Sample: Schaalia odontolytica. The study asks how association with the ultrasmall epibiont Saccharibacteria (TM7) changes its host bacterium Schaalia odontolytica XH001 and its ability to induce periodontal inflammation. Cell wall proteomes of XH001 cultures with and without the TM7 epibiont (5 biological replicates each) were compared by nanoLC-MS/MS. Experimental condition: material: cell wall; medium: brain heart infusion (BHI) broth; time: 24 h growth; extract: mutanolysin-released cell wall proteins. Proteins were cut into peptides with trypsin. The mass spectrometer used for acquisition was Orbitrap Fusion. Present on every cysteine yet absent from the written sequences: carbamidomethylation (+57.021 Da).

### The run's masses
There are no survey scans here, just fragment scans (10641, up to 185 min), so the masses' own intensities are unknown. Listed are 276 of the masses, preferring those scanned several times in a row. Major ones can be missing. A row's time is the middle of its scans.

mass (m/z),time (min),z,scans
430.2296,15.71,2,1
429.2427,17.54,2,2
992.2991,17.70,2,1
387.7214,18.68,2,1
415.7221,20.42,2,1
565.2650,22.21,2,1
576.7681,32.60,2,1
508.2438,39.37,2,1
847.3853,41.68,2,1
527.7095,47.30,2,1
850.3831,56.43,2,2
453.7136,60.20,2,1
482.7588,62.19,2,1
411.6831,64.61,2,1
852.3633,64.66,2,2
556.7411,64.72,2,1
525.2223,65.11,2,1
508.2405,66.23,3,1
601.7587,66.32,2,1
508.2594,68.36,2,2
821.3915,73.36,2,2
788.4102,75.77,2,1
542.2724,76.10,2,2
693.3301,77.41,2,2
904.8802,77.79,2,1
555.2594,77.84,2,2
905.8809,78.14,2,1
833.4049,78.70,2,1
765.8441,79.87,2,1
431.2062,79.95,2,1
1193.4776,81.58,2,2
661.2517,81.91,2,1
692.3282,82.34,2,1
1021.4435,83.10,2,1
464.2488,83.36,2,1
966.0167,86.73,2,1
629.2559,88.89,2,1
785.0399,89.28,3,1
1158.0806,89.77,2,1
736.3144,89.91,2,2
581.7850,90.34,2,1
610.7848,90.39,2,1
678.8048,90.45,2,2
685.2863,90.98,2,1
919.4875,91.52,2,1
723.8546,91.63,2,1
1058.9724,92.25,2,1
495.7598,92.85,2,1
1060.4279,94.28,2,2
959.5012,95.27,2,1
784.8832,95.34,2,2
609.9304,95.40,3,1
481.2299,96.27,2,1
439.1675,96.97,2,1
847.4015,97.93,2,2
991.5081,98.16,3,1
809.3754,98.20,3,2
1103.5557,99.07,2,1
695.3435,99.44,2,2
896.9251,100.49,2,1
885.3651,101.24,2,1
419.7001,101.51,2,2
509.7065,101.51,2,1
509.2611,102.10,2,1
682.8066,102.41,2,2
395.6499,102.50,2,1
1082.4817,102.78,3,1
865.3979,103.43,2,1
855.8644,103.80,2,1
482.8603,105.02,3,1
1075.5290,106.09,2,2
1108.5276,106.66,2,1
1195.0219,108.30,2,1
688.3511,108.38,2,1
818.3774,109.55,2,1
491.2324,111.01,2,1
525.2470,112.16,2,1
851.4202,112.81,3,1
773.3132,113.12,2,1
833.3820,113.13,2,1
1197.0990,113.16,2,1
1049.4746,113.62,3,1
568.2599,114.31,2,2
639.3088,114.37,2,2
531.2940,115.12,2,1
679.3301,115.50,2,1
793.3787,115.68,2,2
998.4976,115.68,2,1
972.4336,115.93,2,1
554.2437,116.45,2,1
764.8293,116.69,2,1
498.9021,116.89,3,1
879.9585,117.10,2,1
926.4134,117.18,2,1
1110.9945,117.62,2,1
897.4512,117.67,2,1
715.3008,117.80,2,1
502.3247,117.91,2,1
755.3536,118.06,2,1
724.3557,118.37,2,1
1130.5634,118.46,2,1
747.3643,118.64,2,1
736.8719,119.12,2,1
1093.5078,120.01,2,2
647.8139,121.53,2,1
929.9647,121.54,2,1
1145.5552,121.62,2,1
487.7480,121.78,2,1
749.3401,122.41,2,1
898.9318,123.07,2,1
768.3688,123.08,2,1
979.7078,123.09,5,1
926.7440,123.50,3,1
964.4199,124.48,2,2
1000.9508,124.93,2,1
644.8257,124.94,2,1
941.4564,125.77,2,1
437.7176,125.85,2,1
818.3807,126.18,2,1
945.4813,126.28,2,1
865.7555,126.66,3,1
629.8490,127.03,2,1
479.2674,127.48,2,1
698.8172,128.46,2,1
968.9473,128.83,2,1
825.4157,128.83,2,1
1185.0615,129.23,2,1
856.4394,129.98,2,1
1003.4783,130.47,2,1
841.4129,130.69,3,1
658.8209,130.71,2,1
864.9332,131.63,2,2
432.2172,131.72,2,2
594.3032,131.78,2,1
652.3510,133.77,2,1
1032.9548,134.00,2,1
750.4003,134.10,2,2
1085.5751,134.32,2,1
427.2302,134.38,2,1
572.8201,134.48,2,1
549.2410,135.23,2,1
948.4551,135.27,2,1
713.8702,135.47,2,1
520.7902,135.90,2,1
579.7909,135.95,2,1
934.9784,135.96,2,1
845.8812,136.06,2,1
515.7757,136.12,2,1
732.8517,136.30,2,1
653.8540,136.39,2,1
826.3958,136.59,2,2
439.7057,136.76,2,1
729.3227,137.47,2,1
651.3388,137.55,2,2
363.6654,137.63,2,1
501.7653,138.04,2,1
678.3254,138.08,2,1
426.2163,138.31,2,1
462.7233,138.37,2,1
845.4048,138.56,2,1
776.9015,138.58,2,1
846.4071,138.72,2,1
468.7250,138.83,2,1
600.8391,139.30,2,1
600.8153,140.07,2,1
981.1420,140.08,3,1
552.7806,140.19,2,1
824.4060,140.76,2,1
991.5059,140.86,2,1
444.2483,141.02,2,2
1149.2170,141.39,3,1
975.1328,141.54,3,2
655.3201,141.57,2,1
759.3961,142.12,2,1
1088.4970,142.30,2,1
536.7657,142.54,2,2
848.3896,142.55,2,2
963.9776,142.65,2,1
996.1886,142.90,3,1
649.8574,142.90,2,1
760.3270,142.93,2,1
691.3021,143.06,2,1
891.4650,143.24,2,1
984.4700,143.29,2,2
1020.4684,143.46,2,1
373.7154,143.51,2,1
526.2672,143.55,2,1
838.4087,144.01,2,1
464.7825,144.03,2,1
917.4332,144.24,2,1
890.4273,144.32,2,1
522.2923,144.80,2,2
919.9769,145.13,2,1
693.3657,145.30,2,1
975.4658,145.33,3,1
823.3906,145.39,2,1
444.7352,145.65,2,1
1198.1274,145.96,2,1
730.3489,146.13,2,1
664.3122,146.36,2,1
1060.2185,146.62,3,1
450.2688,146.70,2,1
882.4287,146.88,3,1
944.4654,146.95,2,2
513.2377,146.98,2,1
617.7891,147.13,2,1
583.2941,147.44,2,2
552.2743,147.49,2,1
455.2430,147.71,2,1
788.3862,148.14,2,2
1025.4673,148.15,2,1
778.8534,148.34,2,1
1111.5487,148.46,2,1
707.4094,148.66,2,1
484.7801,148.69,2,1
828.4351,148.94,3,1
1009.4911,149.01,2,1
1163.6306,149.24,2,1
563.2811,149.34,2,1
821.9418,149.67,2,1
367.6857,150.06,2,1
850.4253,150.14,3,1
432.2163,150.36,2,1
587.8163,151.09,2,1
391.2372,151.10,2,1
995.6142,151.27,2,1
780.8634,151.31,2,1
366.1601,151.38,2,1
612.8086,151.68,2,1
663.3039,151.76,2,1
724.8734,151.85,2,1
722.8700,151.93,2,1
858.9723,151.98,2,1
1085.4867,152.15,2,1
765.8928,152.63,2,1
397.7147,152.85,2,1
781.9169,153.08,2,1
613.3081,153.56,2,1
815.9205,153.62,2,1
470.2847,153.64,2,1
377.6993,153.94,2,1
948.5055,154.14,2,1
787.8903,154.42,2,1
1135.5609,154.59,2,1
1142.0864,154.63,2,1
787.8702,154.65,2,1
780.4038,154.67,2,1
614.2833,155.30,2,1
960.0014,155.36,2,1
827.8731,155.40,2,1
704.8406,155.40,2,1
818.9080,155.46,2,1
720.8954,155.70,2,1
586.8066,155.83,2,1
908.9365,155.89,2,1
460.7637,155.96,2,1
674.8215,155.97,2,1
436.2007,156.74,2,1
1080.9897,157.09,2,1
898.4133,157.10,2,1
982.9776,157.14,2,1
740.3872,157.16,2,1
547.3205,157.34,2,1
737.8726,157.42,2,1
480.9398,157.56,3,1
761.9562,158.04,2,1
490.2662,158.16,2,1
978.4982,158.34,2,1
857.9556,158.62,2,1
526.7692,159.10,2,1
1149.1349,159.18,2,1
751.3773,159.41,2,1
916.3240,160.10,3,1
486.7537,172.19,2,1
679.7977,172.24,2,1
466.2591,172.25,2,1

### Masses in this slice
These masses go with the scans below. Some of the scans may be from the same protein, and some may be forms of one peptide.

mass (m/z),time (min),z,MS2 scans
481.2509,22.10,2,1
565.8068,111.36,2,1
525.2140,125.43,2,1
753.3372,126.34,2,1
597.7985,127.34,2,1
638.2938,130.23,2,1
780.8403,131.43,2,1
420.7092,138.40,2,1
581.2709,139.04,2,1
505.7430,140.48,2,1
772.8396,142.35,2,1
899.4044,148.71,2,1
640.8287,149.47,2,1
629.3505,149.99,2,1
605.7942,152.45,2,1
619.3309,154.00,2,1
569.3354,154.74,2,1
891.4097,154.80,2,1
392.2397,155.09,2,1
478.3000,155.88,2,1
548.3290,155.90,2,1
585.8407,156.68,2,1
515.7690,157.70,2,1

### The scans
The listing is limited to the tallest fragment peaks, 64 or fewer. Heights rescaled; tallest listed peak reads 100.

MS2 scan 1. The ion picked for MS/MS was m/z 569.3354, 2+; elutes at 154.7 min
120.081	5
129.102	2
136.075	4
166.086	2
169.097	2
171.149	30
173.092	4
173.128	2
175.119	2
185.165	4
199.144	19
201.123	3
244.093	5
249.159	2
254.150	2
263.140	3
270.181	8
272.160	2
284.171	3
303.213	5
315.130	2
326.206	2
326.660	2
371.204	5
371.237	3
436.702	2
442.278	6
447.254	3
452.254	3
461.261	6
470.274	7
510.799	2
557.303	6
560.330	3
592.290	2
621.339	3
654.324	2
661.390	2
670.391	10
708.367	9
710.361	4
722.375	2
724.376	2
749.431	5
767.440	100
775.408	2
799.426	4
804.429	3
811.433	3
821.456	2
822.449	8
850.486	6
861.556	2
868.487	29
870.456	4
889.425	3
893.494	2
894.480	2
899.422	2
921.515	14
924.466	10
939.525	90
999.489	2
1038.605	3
Marked peaks: 284.171 (y2 +HK); 371.204 (y3 +S); 470.274 (y4 +V); 670.391 (y6 +TV); 767.440 (y7 +P); 868.487 (y8 +T); 939.525 (y9 +A); 1038.605 (y10 +V); 199.144 (b2 +VV); 270.181 (b3 +A); 129.102 (y1-H2O); 749.431 (y7-H2O); 850.486 (y8-H2O); 921.515 (y9-H2O); 461.261 (y9-H2O 2+); 510.799 (y10-H2O 2+); 171.149 (a2); 560.330 (p-H2O 2+); 173.092 (internal AT); 173.128 (internal TV-CO); 201.123 (internal TV); 254.150 (internal VAT-H2O); 272.160 (internal VAT); 621.339 (internal PTVVSH)
Potential peptides:
1. VVATPTVVSHK - confident, 99%
From: Aminopeptidase (CYJ22_04945, A0A2I1I0T7)

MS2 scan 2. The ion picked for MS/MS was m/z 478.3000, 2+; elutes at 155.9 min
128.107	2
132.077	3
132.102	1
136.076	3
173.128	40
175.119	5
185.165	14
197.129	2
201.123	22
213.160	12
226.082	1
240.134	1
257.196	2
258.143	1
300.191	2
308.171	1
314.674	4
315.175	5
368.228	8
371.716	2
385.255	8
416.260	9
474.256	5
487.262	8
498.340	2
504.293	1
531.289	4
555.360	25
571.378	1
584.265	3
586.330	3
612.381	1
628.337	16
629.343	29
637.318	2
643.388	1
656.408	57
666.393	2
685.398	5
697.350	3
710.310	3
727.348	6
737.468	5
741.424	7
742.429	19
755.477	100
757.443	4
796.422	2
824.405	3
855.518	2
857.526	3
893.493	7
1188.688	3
Marked peaks: 175.119 (y1 +R); 385.255 (y3 +PL); 498.340 (y4 +L); 555.360 (y5 +G); 656.408 (y6 +T); 755.477 (y7 +V); 201.123 (b2 +TV); 300.191 (b3 +V); 368.228 (y3-NH3); 737.468 (y7-H2O); 173.128 (a2); 240.134 (internal VTG-H2O); 258.143 (internal VTG)
Potential peptides:
1. TVVTGLPLR - confident, 99%
From: UDP-N-acetylglucosamine--N-acetylmuramyl-(pentapeptide) pyrophosphoryl-undecaprenol N-acetylglucosamine transferase (murG, A0A0V8RR59)

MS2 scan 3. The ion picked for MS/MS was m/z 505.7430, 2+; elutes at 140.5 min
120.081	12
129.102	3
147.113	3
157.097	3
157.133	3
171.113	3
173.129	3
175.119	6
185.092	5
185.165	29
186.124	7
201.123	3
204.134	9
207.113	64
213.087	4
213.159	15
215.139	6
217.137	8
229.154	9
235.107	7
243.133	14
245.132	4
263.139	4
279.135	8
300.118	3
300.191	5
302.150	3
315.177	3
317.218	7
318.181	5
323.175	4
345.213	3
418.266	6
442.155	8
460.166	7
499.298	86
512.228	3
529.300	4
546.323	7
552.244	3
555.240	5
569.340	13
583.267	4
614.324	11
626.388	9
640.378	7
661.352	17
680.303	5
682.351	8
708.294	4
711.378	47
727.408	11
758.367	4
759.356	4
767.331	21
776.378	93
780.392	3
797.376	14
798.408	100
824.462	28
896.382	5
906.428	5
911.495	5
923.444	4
Marked peaks: 147.113 (y1 +K); 204.134 (y2 +G); 317.218 (y3 +L); 418.266 (y4 +T); 546.323 (y5 +Q); 661.352 (y6 +D); 776.378 (y7 +D); 923.444 (y8 +F); 235.107 (b2 +SF); 129.102 (y1-H2O); 186.124 (y2-H2O); 300.191 (y3-NH3); 201.123 (y4-NH3 2+); 529.300 (y5-NH3); 758.367 (y7-H2O); 759.356 (y7-NH3); 207.113 (a2); 460.166 (internal DDQT); 120.081 (imm. F)
Potential peptides:
1. SFDDQTLGK - confident, 99%
From: ABC transporter substrate-binding protein PnrA-like domain-containing protein (APY09_00685, A0A0V8RY12)

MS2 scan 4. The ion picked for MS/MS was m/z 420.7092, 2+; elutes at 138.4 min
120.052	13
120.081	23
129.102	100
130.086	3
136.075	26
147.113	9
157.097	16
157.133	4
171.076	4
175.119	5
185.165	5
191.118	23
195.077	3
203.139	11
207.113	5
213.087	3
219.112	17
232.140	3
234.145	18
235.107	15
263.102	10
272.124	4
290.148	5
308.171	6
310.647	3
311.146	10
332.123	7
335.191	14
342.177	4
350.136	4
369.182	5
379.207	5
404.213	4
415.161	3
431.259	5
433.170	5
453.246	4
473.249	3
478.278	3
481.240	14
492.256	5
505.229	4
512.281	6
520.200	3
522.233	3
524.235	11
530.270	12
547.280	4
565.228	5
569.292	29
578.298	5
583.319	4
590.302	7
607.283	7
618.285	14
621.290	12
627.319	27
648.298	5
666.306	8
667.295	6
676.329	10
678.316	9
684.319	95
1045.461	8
Marked peaks: 147.113 (y1 +K); 234.145 (y2 +S); 335.191 (y3 +T); 569.292 (y5 +FS); 684.319 (y6 +D); 157.097 (b2 +GV); 272.124 (b3 +D); 130.086 (y1-NH3); 404.213 (y4-H2O); 666.306 (y6-H2O); 667.295 (y6-NH3); 129.102 (a2); 207.113 (internal FS-CO); 235.107 (internal FS); 263.102 (internal DF); 332.123 (internal DFS-H2O); 350.136 (internal DFS); 120.081 (imm. F)
Potential peptides:
1. GVDFSTSK - confident, 98%
From: Aminopeptidase (CYJ22_04945, A0A2I1I0T7)

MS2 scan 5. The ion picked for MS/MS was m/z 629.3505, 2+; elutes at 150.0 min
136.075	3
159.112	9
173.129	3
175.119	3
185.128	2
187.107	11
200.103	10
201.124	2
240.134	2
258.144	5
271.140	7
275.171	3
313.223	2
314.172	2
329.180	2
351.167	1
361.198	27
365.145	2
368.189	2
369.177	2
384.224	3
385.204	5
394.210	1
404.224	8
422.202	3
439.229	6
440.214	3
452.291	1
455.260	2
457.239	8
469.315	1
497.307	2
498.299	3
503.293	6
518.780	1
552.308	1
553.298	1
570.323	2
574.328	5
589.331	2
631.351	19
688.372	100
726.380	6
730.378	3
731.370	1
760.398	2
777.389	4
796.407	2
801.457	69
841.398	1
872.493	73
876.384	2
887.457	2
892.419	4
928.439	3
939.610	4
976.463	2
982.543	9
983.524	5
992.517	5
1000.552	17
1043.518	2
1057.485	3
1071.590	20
Marked peaks: 175.119 (y1 +R); 404.224 (y4 +GAT); 503.293 (y5 +V); 574.328 (y6 +A); 631.351 (y7 +G); 688.372 (y8 +G); 801.457 (y9 +L); 872.493 (y10 +A); 1000.552 (y11 +Q); 1071.590 (y12 +A); 187.107 (b2 +SV); 258.144 (b3 +A); 457.239 (b5 +QA); 570.323 (b6 +L); 983.524 (y11-NH3); 240.134 (b3-H2O); 368.189 (b4-H2O); 369.177 (b4-NH3); 439.229 (b5-H2O); 440.214 (b5-NH3); 552.308 (b6-H2O); 553.298 (b6-NH3); 159.112 (a2); 185.128 (internal AL); 200.103 (internal AQ); 271.140 (internal AQA); 329.180 (internal VGAT); 384.224 (internal AQAL)
Potential peptides:
1. SVAQALGGAVGATR - confident, 99%
From: Electron transfer flavoprotein subunit alpha/FixB family protein (FOC40_07215, A0A857A7U6)

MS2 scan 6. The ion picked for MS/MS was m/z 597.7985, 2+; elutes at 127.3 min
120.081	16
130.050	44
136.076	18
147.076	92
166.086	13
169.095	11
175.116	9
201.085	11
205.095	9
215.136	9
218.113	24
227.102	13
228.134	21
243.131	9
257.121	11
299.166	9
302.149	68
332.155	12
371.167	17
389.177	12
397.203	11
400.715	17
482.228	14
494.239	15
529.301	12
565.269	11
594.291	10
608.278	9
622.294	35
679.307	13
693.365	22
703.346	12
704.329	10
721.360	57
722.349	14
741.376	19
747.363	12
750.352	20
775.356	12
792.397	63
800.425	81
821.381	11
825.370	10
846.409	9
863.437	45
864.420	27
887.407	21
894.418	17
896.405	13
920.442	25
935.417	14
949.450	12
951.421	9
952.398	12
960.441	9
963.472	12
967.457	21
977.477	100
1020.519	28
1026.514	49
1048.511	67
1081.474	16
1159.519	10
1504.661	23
Marked peaks: 147.076 (y1 +Q); 218.113 (y2 +A); 332.155 (y4 +GG); 825.370 (y9); 896.405 (y10 +A); 967.457 (y11 +A); 228.134 (b2 +LN); 299.166 (b3 +A); 622.294 (b6 +ADH); 721.360 (b7 +V); 792.397 (b8 +A); 863.437 (b9 +A); 920.442 (b10 +G); 977.477 (b11 +G); 1048.511 (b12 +A); 130.050 (y1-NH3); 201.085 (y2-NH3); 257.121 (y3-H2O); 949.450 (y11-H2O); 703.346 (b7-H2O); 704.329 (b7-NH3); 846.409 (b9-NH3); 960.441 (b11-NH3); 693.365 (a7); 1020.519 (a12)
Potential peptides:
1. LNAADHVAAGGAQ - confident, 99%
From: UDP-N-acetylglucosamine--N-acetylmuramyl-(pentapeptide) pyrophosphoryl-undecaprenol N-acetylglucosamine transferase (murG, A0A0V8RR59)

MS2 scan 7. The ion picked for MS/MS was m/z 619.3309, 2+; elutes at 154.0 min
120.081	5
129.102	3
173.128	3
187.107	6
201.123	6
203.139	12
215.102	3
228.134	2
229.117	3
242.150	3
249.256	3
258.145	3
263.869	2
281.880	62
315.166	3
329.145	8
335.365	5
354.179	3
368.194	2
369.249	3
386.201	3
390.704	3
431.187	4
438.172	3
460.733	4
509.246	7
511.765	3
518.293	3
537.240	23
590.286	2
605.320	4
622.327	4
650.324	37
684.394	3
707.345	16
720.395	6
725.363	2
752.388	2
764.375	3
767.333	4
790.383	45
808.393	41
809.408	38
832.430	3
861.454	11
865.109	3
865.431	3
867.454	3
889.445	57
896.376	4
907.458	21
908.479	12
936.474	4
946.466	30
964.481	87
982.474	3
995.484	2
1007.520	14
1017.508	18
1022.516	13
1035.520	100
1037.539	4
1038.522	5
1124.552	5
Marked peaks: 203.139 (y2 +IA); 438.172 (b4); 537.240 (b5 +V); 650.324 (b6 +I); 707.345 (b7 +G); 354.179 (b7 2+); 808.393 (b8 +T); 907.458 (b9 +V); 964.481 (b10 +G); 1035.520 (b11 +A); 790.383 (b8-H2O); 889.445 (b9-H2O); 946.466 (b10-H2O); 1017.508 (b11-H2O); 509.246 (a5); 622.327 (a6); 1007.520 (a11); 173.128 (internal TV-CO); 201.123 (internal TV); 228.134 (internal VGA); 242.150 (internal GAI); 258.145 (internal GTV); 315.166 (internal GTVG)
Potential peptides:
1. HDANVIGTVGAIA - confident, 99%
From: cysteine-S-conjugate beta-lyase (CYJ22_06580, A0A2I1HZD0)

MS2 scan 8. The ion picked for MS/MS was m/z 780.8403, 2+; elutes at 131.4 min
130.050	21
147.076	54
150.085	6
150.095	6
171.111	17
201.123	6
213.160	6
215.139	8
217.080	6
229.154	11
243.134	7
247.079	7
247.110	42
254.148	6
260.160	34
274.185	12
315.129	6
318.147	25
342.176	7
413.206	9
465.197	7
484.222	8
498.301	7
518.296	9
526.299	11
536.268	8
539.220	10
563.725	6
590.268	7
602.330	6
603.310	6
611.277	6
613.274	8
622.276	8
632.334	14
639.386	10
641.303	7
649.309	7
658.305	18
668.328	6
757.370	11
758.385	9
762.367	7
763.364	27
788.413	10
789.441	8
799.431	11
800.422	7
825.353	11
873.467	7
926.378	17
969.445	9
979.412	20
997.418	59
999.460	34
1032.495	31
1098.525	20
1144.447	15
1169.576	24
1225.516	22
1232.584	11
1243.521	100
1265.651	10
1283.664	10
Marked peaks: 247.110 (y2 +PM); 613.274 (y6); 171.111 (b2 +VA); 318.147 (b3 +M[Oxidation]); 1243.521 (b12); 254.148 (b3-CH4SO); 1225.516 (b12-H2O)
Potential peptides:
1. VAM[Oxidation]PETESSGHTAPM - possible, 55%
2. something unlisted - possible, 45%
From: Aminopeptidase (CYJ22_04945, A0A2I1I0T7), if the peptide is right

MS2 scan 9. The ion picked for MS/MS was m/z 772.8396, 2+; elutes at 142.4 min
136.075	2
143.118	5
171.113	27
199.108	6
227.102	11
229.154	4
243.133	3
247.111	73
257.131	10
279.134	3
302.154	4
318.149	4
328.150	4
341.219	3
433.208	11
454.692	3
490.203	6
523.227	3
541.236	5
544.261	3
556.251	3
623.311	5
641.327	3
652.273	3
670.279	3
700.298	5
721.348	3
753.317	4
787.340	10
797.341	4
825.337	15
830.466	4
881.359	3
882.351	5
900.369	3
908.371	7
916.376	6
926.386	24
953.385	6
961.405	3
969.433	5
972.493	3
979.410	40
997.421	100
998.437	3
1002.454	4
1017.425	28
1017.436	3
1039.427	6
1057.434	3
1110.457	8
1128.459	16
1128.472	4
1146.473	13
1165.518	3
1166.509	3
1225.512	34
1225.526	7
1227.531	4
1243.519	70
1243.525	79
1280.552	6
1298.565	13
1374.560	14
Marked peaks: 247.111 (y2 +PM); 318.149 (y3 +A); 556.251 (y5 +HT); 700.298 (y7 +SG); 787.340 (y8 +S); 916.376 (y9 +E); 1017.436 (y10 +T); 1146.473 (y11 +E); 1243.525 (y12 +P); 1374.560 (y13 +M); 171.113 (b2 +VA); 302.154 (b3 +M); 1227.531 (b12); 1298.565 (b13 +A); 1128.459 (y11-H2O); 1225.512 (y12-H2O); 1280.552 (b13-H2O); 143.118 (a2); 199.108 (internal PE-CO); 227.102 (internal PE); 328.150 (internal PET)
Potential peptides:
1. VAMPETESSGHTAPM - confident, 99%
From: Aminopeptidase (CYJ22_04945, A0A2I1I0T7)

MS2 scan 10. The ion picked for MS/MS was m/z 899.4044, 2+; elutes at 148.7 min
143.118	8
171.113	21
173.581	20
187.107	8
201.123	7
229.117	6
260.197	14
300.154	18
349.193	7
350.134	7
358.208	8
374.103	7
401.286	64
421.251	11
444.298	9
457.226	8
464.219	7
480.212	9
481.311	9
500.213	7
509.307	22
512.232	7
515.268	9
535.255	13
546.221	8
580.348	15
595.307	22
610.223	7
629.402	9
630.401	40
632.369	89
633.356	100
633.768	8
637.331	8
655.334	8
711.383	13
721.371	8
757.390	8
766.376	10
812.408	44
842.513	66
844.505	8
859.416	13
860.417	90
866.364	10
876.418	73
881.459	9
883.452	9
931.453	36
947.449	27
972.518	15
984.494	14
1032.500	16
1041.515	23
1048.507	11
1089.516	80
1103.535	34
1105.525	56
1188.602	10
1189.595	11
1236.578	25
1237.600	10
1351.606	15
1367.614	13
Marked peaks: 349.193 (y3 +AMK); 464.219 (y4 +D); 535.255 (y5 +A); 860.417 (y8 +PEV); 931.453 (y9 +A); 1032.500 (y10 +T); 1089.516 (y11 +G); 1236.578 (y12 +F); 1351.606 (y13 +D); 171.113 (b2 +VA); 300.154 (b3 +E); 457.226 (y9-H2O 2+); 143.118 (a2); 512.232 (internal PEVAD)
Potential peptides:
1. VAEM[Oxidation]DFGTAPEVADAMK - confident, 99%
From: cysteine-S-conjugate beta-lyase (CYJ22_06580, A0A2I1HZD0)

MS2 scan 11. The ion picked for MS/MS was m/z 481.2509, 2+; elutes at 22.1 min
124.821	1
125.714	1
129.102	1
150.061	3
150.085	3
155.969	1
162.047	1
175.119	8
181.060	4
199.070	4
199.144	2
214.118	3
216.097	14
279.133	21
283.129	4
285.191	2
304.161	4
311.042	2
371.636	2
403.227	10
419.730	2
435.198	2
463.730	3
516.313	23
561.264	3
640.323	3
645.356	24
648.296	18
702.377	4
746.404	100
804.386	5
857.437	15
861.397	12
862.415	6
Marked peaks: 175.119 (y1 +R); 304.161 (y2 +E); 403.227 (y3 +V); 516.313 (y4 +L); 645.356 (y5 +E); 746.404 (y6 +T); 216.097 (b2 +SQ); 857.437 (y7-NH3); 199.070 (b2-NH3); 640.323 (b6-H2O)
Potential peptides:
1. SQTELVER - confident, 99%
From: Transcriptional regulator (pdtaR, A0A0V8RQP2)

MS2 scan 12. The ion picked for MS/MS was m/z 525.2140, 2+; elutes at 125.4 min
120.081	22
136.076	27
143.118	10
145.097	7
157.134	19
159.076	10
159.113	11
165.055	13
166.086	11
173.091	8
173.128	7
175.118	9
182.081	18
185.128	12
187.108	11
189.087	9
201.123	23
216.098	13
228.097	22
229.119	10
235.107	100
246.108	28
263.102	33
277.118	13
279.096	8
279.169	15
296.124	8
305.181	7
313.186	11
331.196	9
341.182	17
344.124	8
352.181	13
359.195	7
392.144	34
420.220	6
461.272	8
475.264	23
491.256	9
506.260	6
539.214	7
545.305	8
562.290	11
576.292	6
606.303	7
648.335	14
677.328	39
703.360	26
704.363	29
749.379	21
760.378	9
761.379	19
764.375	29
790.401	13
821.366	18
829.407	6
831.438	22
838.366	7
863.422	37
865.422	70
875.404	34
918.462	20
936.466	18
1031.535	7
Marked peaks: 182.081 (y1 +Y); 296.124 (y2 +N); 263.102 (b2 +DF); 392.144 (b3 +E); 539.214 (b4 +F); 279.096 (y2-NH3); 235.107 (a2); 120.081 (imm. F); 136.076 (imm. Y)
Potential peptides:
1. DFEFSQNY - likely, 75%
2. something unlisted - unlikely, 25%
From: Aminopeptidase (CYJ22_04945, A0A2I1I0T7), if the peptide is right

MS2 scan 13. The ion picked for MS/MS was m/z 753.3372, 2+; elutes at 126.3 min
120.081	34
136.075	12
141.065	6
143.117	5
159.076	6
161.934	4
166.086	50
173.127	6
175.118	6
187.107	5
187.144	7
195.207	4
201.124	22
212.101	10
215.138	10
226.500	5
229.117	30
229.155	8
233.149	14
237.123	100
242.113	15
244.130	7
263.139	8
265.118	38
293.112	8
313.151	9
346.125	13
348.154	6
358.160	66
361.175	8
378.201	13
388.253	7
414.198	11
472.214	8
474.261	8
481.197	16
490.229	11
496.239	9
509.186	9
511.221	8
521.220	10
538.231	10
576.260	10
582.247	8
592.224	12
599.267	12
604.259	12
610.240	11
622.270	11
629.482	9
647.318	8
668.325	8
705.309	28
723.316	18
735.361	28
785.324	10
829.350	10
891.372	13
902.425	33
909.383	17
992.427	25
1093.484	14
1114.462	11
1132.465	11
Marked peaks: 166.086 (y1 +F); 237.123 (y2 +A); 496.239 (y5 +TGT); 265.118 (b2 +TY); 481.197 (b4 +TD); 610.240 (b5 +E); 723.316 (b6 +L); 909.383 (b8 +GE); 348.154 (b3-H2O); 592.224 (b5-H2O); 705.309 (b6-H2O); 891.372 (b8-H2O); 992.427 (b9-H2O); 141.065 (internal TG-H2O); 159.076 (internal TG); 346.125 (internal TDE); 358.160 (internal DEL); 509.186 (internal YTDE); 120.081 (imm. F); 136.075 (imm. Y)
Potential peptides:
1. TYTDELGETTGTAF - confident, 99%
From: 1,4-alpha-glucan branching enzyme GlgB (glgB, A0A2I1I0P4)

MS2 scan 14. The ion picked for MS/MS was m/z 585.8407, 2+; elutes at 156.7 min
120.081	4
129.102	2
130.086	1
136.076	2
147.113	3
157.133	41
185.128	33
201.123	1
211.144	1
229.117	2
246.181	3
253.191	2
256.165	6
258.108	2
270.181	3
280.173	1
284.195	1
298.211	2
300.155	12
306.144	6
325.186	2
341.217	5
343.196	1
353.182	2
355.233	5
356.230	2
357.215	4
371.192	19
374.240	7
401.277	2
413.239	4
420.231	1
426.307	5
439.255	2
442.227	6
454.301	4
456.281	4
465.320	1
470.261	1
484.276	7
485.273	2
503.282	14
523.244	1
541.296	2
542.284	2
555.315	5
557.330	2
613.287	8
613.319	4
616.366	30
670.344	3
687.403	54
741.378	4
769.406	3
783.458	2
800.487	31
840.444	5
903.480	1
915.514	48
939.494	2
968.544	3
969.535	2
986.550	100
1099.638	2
Marked peaks: 147.113 (y1 +K); 246.181 (y2 +V); 374.240 (y3 +Q); 503.282 (y4 +E); 616.366 (y5 +L); 687.403 (y6 +A); 800.487 (y7 +L); 915.514 (y8 +D); 986.550 (y9 +A); 1099.638 (y10 +L); 185.128 (b2 +AL); 256.165 (b3 +A); 371.192 (b4 +D); 484.276 (b5 +L); 555.315 (b6 +A); 129.102 (y1-H2O); 130.086 (y1-NH3); 356.230 (y3-H2O); 357.215 (y3-NH3); 485.273 (y4-H2O); 783.458 (y7-NH3); 968.544 (y9-H2O); 353.182 (b4-H2O); 157.133 (a2); 343.196 (a4); 456.281 (a5); 201.123 (internal DL-CO); 229.117 (internal DL); 258.108 (internal EQ); 298.211 (internal LAL); 300.155 (internal LAD); 413.239 (internal LADL); 442.227 (internal ALEQ); 470.261 (internal LEQV)
Potential peptides:
1. ALADLALEQVK - confident, 99%
From: UDP-N-acetylglucosamine--N-acetylmuramyl-(pentapeptide) pyrophosphoryl-undecaprenol N-acetylglucosamine transferase (murG, A0A0V8RR59)

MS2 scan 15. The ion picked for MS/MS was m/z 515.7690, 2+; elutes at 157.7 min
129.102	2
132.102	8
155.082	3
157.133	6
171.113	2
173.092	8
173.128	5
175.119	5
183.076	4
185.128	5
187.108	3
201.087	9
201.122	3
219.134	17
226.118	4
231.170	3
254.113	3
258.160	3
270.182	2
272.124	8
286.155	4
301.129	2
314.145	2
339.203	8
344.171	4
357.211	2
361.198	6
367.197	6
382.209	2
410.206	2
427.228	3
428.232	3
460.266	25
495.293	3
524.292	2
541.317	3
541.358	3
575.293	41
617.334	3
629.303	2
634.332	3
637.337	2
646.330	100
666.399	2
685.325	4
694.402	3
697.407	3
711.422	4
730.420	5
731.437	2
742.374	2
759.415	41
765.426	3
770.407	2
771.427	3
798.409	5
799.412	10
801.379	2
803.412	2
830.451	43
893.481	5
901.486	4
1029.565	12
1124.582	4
Marked peaks: 175.119 (y1 +R); 361.198 (y2 +W); 460.266 (y3 +V); 575.293 (y4 +D); 646.330 (y5 +A); 759.415 (y6 +L); 830.451 (y7 +A); 901.486 (y8 +A); 201.087 (b2 +EA); 272.124 (b3 +A); 344.171 (y2-NH3); 629.303 (y5-NH3); 183.076 (b2-H2O); 254.113 (b3-H2O); 367.197 (b4-H2O); 173.092 (a2); 157.133 (internal AL-CO); 185.128 (internal AL); 258.160 (internal VW-CO); 286.155 (internal VW)
Potential peptides:
1. EAALADVWR - confident, 99%
From: Aminopeptidase (CYJ22_04945, A0A2I1I0T7)

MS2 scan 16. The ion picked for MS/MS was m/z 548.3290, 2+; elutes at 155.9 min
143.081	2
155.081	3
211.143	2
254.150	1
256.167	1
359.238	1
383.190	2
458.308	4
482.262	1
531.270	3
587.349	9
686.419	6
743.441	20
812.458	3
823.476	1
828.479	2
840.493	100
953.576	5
Marked peaks: 359.238 (y3 +IAR); 458.308 (y4 +V); 587.349 (y5 +E); 686.419 (y6 +V); 743.441 (y7 +G); 840.493 (y8 +P); 953.576 (y9 +L); 143.081 (b2 +AA); 256.167 (b3 +L); 155.081 (internal PG); 211.143 (internal LP); 254.150 (internal PGV); 383.190 (internal PGVE); 482.262 (internal PGVEV)
Potential peptides:
1. AALPGVEVIAR - confident, 99%
From: ATPase (APY09_02310, A0A0V8RYP8)

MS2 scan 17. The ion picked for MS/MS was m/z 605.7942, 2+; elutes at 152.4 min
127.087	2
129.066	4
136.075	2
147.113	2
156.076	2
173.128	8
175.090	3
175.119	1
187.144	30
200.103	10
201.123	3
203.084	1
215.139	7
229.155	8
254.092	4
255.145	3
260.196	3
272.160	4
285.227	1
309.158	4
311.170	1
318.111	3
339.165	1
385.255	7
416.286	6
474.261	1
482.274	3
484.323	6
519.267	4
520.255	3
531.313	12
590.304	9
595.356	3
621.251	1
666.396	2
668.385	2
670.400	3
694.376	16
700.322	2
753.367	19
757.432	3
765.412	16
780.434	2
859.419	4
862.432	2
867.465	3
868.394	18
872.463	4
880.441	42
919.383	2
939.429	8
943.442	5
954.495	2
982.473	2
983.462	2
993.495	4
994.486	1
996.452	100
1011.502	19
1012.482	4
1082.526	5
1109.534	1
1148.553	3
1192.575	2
Marked peaks: 175.119 (y1 +R); 519.267 (y4 +SWA); 590.304 (y5 +A); 753.367 (y6 +Y); 868.394 (y7 +D); 939.429 (y8 +A); 996.452 (y9 +G); 1109.534 (y10 +L); 215.139 (b2 +TL); 272.160 (b3 +G); 187.144 (a2); 129.066 (internal GA); 136.075 (imm. Y)
Potential peptides:
1. TLGADYASWAR - confident, 99%
From: cysteine-S-conjugate beta-lyase (CYJ22_06580, A0A2I1HZD0)

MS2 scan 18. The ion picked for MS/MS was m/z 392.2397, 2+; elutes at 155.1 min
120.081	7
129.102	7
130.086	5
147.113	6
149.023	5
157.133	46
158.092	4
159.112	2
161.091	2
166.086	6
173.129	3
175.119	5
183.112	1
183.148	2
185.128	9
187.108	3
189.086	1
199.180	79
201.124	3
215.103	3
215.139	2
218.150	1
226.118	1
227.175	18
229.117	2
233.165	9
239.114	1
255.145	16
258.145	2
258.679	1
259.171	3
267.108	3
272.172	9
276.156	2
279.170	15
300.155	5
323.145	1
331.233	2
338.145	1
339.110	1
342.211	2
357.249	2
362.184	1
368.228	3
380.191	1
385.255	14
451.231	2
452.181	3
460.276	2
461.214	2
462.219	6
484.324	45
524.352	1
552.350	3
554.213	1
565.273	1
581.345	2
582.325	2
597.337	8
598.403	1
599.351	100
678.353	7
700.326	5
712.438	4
Marked peaks: 175.119 (y1 +R); 272.172 (y2 +P); 385.255 (y3 +L); 484.324 (y4 +V); 599.351 (y5 +D); 712.438 (y6 +L); 185.128 (b2 +AL); 300.155 (b3 +D); 158.092 (y1-NH3); 255.145 (y2-NH3); 368.228 (y3-NH3); 581.345 (y5-H2O); 582.325 (y5-NH3); 157.133 (a2); 187.108 (internal DV-CO); 201.124 (internal LD-CO); 215.103 (internal DV); 229.117 (internal LD)
Potential peptides:
1. ALDVLPR - confident, 99%
From: O-methyltransferase/MSMEI_4947 (AOLFYP35_00101, A0A6N2QYU5)

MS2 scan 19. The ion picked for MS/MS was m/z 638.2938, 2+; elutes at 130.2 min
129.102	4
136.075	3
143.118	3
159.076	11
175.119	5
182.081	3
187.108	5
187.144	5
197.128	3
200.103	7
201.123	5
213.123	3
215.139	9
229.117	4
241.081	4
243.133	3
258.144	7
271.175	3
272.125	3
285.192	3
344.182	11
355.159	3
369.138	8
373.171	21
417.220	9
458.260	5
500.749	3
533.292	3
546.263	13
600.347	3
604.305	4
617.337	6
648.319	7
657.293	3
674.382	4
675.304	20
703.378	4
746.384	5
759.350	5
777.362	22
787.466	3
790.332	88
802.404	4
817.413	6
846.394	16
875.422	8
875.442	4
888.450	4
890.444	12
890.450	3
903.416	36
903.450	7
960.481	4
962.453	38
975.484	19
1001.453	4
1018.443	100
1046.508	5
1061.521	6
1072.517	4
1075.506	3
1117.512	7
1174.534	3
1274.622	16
Marked peaks: 175.119 (y1 +R); 417.220 (y4 +GNA); 546.263 (y5 +E); 675.304 (y6 +E); 790.332 (y7 +D); 903.416 (y8 +I); 1018.443 (y9 +D); 1117.512 (y10 +V); 1174.534 (y11 +G); 159.076 (b2 +TG); 258.144 (b3 +V); 373.171 (b4 +D); 657.293 (y6-H2O); 355.159 (b4-H2O); 201.123 (internal DI-CO); 229.117 (internal DI); 272.125 (internal GVD)
Potential peptides:
1. TGVDIDEEGNAR - confident, 99%
From: Aminopeptidase (CYJ22_04945, A0A2I1I0T7)

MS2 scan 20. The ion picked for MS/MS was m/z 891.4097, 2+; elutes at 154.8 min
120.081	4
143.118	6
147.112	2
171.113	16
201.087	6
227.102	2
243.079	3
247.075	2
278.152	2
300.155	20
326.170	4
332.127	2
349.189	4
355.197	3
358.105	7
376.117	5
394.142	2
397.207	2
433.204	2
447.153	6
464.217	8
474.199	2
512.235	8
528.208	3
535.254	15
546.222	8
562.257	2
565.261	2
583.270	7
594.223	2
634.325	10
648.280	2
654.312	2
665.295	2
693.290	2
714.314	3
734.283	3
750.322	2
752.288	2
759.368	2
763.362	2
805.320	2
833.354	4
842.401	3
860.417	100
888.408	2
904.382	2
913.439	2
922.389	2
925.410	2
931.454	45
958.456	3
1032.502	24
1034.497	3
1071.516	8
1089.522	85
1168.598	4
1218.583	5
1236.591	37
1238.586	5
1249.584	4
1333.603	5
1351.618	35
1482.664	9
Against scan 10, the neutral mass is about 15.99 Da lighter. Shared peaks include that scan's y4, y5, y8, y9, y10, y11, y12 and y13.
Marked peaks: 147.112 (y1 +K); 278.152 (y2 +M); 349.189 (y3 +A); 464.217 (y4 +D); 535.254 (y5 +A); 634.325 (y6 +V); 763.362 (y7 +E); 860.417 (y8 +P); 931.454 (y9 +A); 1032.502 (y10 +T); 1089.522 (y11 +G); 1236.591 (y12 +F); 1351.618 (y13 +D); 1482.664 (y14 +M); 171.113 (b2 +VA); 300.155 (b3 +E); 546.222 (b5 +MD); 693.290 (b6 +F); 922.389 (b9 +GTA); 842.401 (y8-H2O); 913.439 (y9-H2O); 1071.516 (y11-H2O); 1218.583 (y12-H2O); 1333.603 (y13-H2O); 528.208 (b5-H2O); 833.354 (b8-H2O); 904.382 (b9-H2O); 143.118 (a2); 665.295 (a6); 201.087 (internal AE); 227.102 (internal PE); 247.075 (internal MD); 326.170 (internal PEV); 332.127 (internal AEM); 358.105 (internal EMD-H2O); 376.117 (internal EMD); 394.142 (internal MDF); 397.207 (internal APEV); 447.153 (internal AEMD); 512.235 (internal PEVAD); 583.270 (internal PEVADA); 120.081 (imm. F)
Potential peptides:
1. VAEMDFGTAPEVADAMK - confident, 99%
From: cysteine-S-conjugate beta-lyase (CYJ22_06580, A0A2I1HZD0)

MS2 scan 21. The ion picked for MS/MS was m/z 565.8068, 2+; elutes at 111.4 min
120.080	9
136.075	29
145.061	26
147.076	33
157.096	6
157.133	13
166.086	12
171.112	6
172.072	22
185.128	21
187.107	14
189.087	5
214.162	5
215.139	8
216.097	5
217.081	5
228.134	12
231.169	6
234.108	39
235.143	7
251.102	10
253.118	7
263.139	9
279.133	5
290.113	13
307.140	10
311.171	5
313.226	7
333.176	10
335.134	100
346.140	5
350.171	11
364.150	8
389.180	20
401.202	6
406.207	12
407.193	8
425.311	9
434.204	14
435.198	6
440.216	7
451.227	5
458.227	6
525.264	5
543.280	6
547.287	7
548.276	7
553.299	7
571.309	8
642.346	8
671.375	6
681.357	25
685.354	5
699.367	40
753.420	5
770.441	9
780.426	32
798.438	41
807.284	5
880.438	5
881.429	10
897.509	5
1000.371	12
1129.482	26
Marked peaks: 147.076 (y2 +GA); 234.108 (y3 +S); 333.176 (y4 +V); 157.096 (b2 +VG); 228.134 (b3 +A); 571.309 (b6 +LTE); 642.346 (b7 +A); 699.367 (b8 +G); 798.438 (b9 +V); 897.509 (b10 +V); 216.097 (y3-H2O); 553.299 (b6-H2O); 681.357 (b8-H2O); 780.426 (b9-H2O); 671.375 (a8); 770.441 (a9)
Potential peptides:
1. VGALTEAGVVSGA - confident, 99%
From: Electron transfer flavoprotein subunit alpha/FixB family protein (FOC40_07215, A0A857A7U6)

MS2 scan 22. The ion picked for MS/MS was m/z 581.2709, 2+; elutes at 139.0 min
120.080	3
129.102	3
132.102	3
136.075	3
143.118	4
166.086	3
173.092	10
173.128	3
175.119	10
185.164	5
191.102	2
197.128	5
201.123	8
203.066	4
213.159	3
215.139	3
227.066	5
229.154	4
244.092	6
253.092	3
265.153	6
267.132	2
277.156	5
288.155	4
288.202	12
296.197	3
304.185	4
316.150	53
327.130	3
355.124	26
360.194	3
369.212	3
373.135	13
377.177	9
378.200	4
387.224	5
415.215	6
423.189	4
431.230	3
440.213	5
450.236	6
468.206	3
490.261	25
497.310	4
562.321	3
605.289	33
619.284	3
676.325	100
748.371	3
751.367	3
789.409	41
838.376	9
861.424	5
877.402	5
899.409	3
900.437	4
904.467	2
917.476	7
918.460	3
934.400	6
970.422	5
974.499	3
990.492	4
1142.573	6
Marked peaks: 175.119 (y1 +R); 377.177 (y3 +SD); 490.261 (y4 +L); 605.289 (y5 +D); 676.325 (y6 +A); 789.409 (y7 +I); 917.476 (y8 +Q); 373.135 (b3 +EDQ); 900.437 (y8-NH3); 450.236 (y8-H2O 2+); 227.066 (b2-H2O); 355.124 (b3-H2O); 468.206 (b4-H2O); 173.128 (internal LS-CO); 201.123 (internal LS); 203.066 (internal SD); 244.092 (internal DQ); 316.150 (internal DLS)
Potential peptides:
1. EDQIADLSDR - confident, 99%
From: Transcriptional regulator (pdtaR, A0A0V8RQP2)

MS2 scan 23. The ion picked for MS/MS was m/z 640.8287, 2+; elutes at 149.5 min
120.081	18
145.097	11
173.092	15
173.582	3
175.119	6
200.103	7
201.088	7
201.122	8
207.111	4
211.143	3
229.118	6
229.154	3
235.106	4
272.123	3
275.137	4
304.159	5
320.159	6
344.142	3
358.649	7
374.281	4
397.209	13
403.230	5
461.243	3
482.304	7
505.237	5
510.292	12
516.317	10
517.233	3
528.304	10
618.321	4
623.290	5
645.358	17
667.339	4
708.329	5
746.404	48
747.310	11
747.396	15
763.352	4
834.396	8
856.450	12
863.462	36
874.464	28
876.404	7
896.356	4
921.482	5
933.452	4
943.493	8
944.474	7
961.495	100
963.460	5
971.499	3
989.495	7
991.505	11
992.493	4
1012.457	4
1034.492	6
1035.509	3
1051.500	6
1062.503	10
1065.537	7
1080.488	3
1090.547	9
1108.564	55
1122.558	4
Relative to scan 11, this peptide measures about 319.16 Da heavier. Recurring here: that scan's y1, y2, y3, y4, y5 and y6.
Marked peaks: 175.119 (y1 +R); 304.159 (y2 +E); 403.230 (y3 +V); 516.317 (y4 +L); 645.358 (y5 +E); 746.404 (y6 +T); 874.464 (y7 +Q); 961.495 (y8 +S); 1108.564 (y9 +F); 173.092 (b2 +TA); 320.159 (b3 +F); 856.450 (y7-H2O); 943.493 (y8-H2O); 944.474 (y8-NH3); 1090.547 (y9-H2O); 145.097 (a2); 201.122 (internal VE-CO); 207.111 (internal FS-CO); 229.118 (internal VE); 235.106 (internal FS); 120.081 (imm. F)
Potential peptides:
1. TAFSQTELVER - confident, 99%
From: Transcriptional regulator (pdtaR, A0A0V8RQP2)

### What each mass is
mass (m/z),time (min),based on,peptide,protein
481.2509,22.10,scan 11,SQTELVER,pdtaR
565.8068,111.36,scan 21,VGALTEAGVVSGA,Electron transfer flavoprotein subunit alpha/FixB family protein (A0A857A7U6)
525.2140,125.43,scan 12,DFEFSQNY (uncertain),"Aminopeptidase (A0A2I1I0T7), if the peptide is right"
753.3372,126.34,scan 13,TYTDELGETTGTAF,glgB
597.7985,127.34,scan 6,LNAADHVAAGGAQ,murG
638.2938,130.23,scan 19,TGVDIDEEGNAR,Aminopeptidase (A0A2I1I0T7)
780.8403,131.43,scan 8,VAM[Oxidation]PETESSGHTAPM (uncertain),"Aminopeptidase (A0A2I1I0T7), if the peptide is right"
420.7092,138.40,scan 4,GVDFSTSK,Aminopeptidase (A0A2I1I0T7)
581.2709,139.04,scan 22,EDQIADLSDR,pdtaR
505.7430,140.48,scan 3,SFDDQTLGK,ABC transporter substrate-binding protein PnrA-like domain-containing protein (A0A0V8RY12)
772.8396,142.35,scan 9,VAMPETESSGHTAPM,Aminopeptidase (A0A2I1I0T7)
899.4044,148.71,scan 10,VAEM[Oxidation]DFGTAPEVADAMK,cysteine-S-conjugate beta-lyase (A0A2I1HZD0)
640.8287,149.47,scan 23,TAFSQTELVER,pdtaR
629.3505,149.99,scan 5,SVAQALGGAVGATR,Electron transfer flavoprotein subunit alpha/FixB family protein (A0A857A7U6)
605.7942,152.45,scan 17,TLGADYASWAR,cysteine-S-conjugate beta-lyase (A0A2I1HZD0)
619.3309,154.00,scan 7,HDANVIGTVGAIA,cysteine-S-conjugate beta-lyase (A0A2I1HZD0)
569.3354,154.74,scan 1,VVATPTVVSHK,Aminopeptidase (A0A2I1I0T7)
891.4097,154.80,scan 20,VAEMDFGTAPEVADAMK,cysteine-S-conjugate beta-lyase (A0A2I1HZD0)
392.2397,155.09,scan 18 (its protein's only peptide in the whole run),ALDVLPR,O-methyltransferase/MSMEI_4947 (A0A6N2QYU5) (rests on one peptide)
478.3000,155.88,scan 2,TVVTGLPLR,murG
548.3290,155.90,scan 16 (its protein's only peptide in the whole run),AALPGVEVIAR,ATPase (A0A0V8RYP8) (rests on one peptide)
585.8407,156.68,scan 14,ALADLALEQVK,murG
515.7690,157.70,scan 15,EAALADVWR,Aminopeptidase (A0A2I1I0T7)

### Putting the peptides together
- Scans 1, 4, 9, 15 and 19: 5 peptides of Aminopeptidase (CYJ22_04945, A0A2I1I0T7). These scans cover residues 43-53, 157-171, 204-212, 343-350 and 368-379 of its 443 residues. Scans 8 and 12 may belong here too.
- Scans 2, 6 and 14: 3 peptides of UDP-N-acetylglucosamine--N-acetylmuramyl-(pentapeptide) pyrophosphoryl-undecaprenol N-acetylglucosamine transferase (murG, A0A0V8RR59). These scans cover residues 154-162, 304-316 and 359-369 of its 374 residues.
- Scans 5 and 21: 2 peptides of Electron transfer flavoprotein subunit alpha/FixB family protein (FOC40_07215, A0A857A7U6). These scans cover residues 107-119 and 224-237 of its 325 residues.
- Scans 7, 10, 17 and 20: 3 peptides of cysteine-S-conjugate beta-lyase (CYJ22_06580, A0A2I1HZD0). These scans cover residues 35-51, 273-285 and 359-369 of its 390 residues.
- Scans 11, 22 and 23: 3 peptides of Transcriptional regulator (pdtaR, A0A0V8RQP2). These scans cover residues 87-97 and 134-143 of its 196 residues.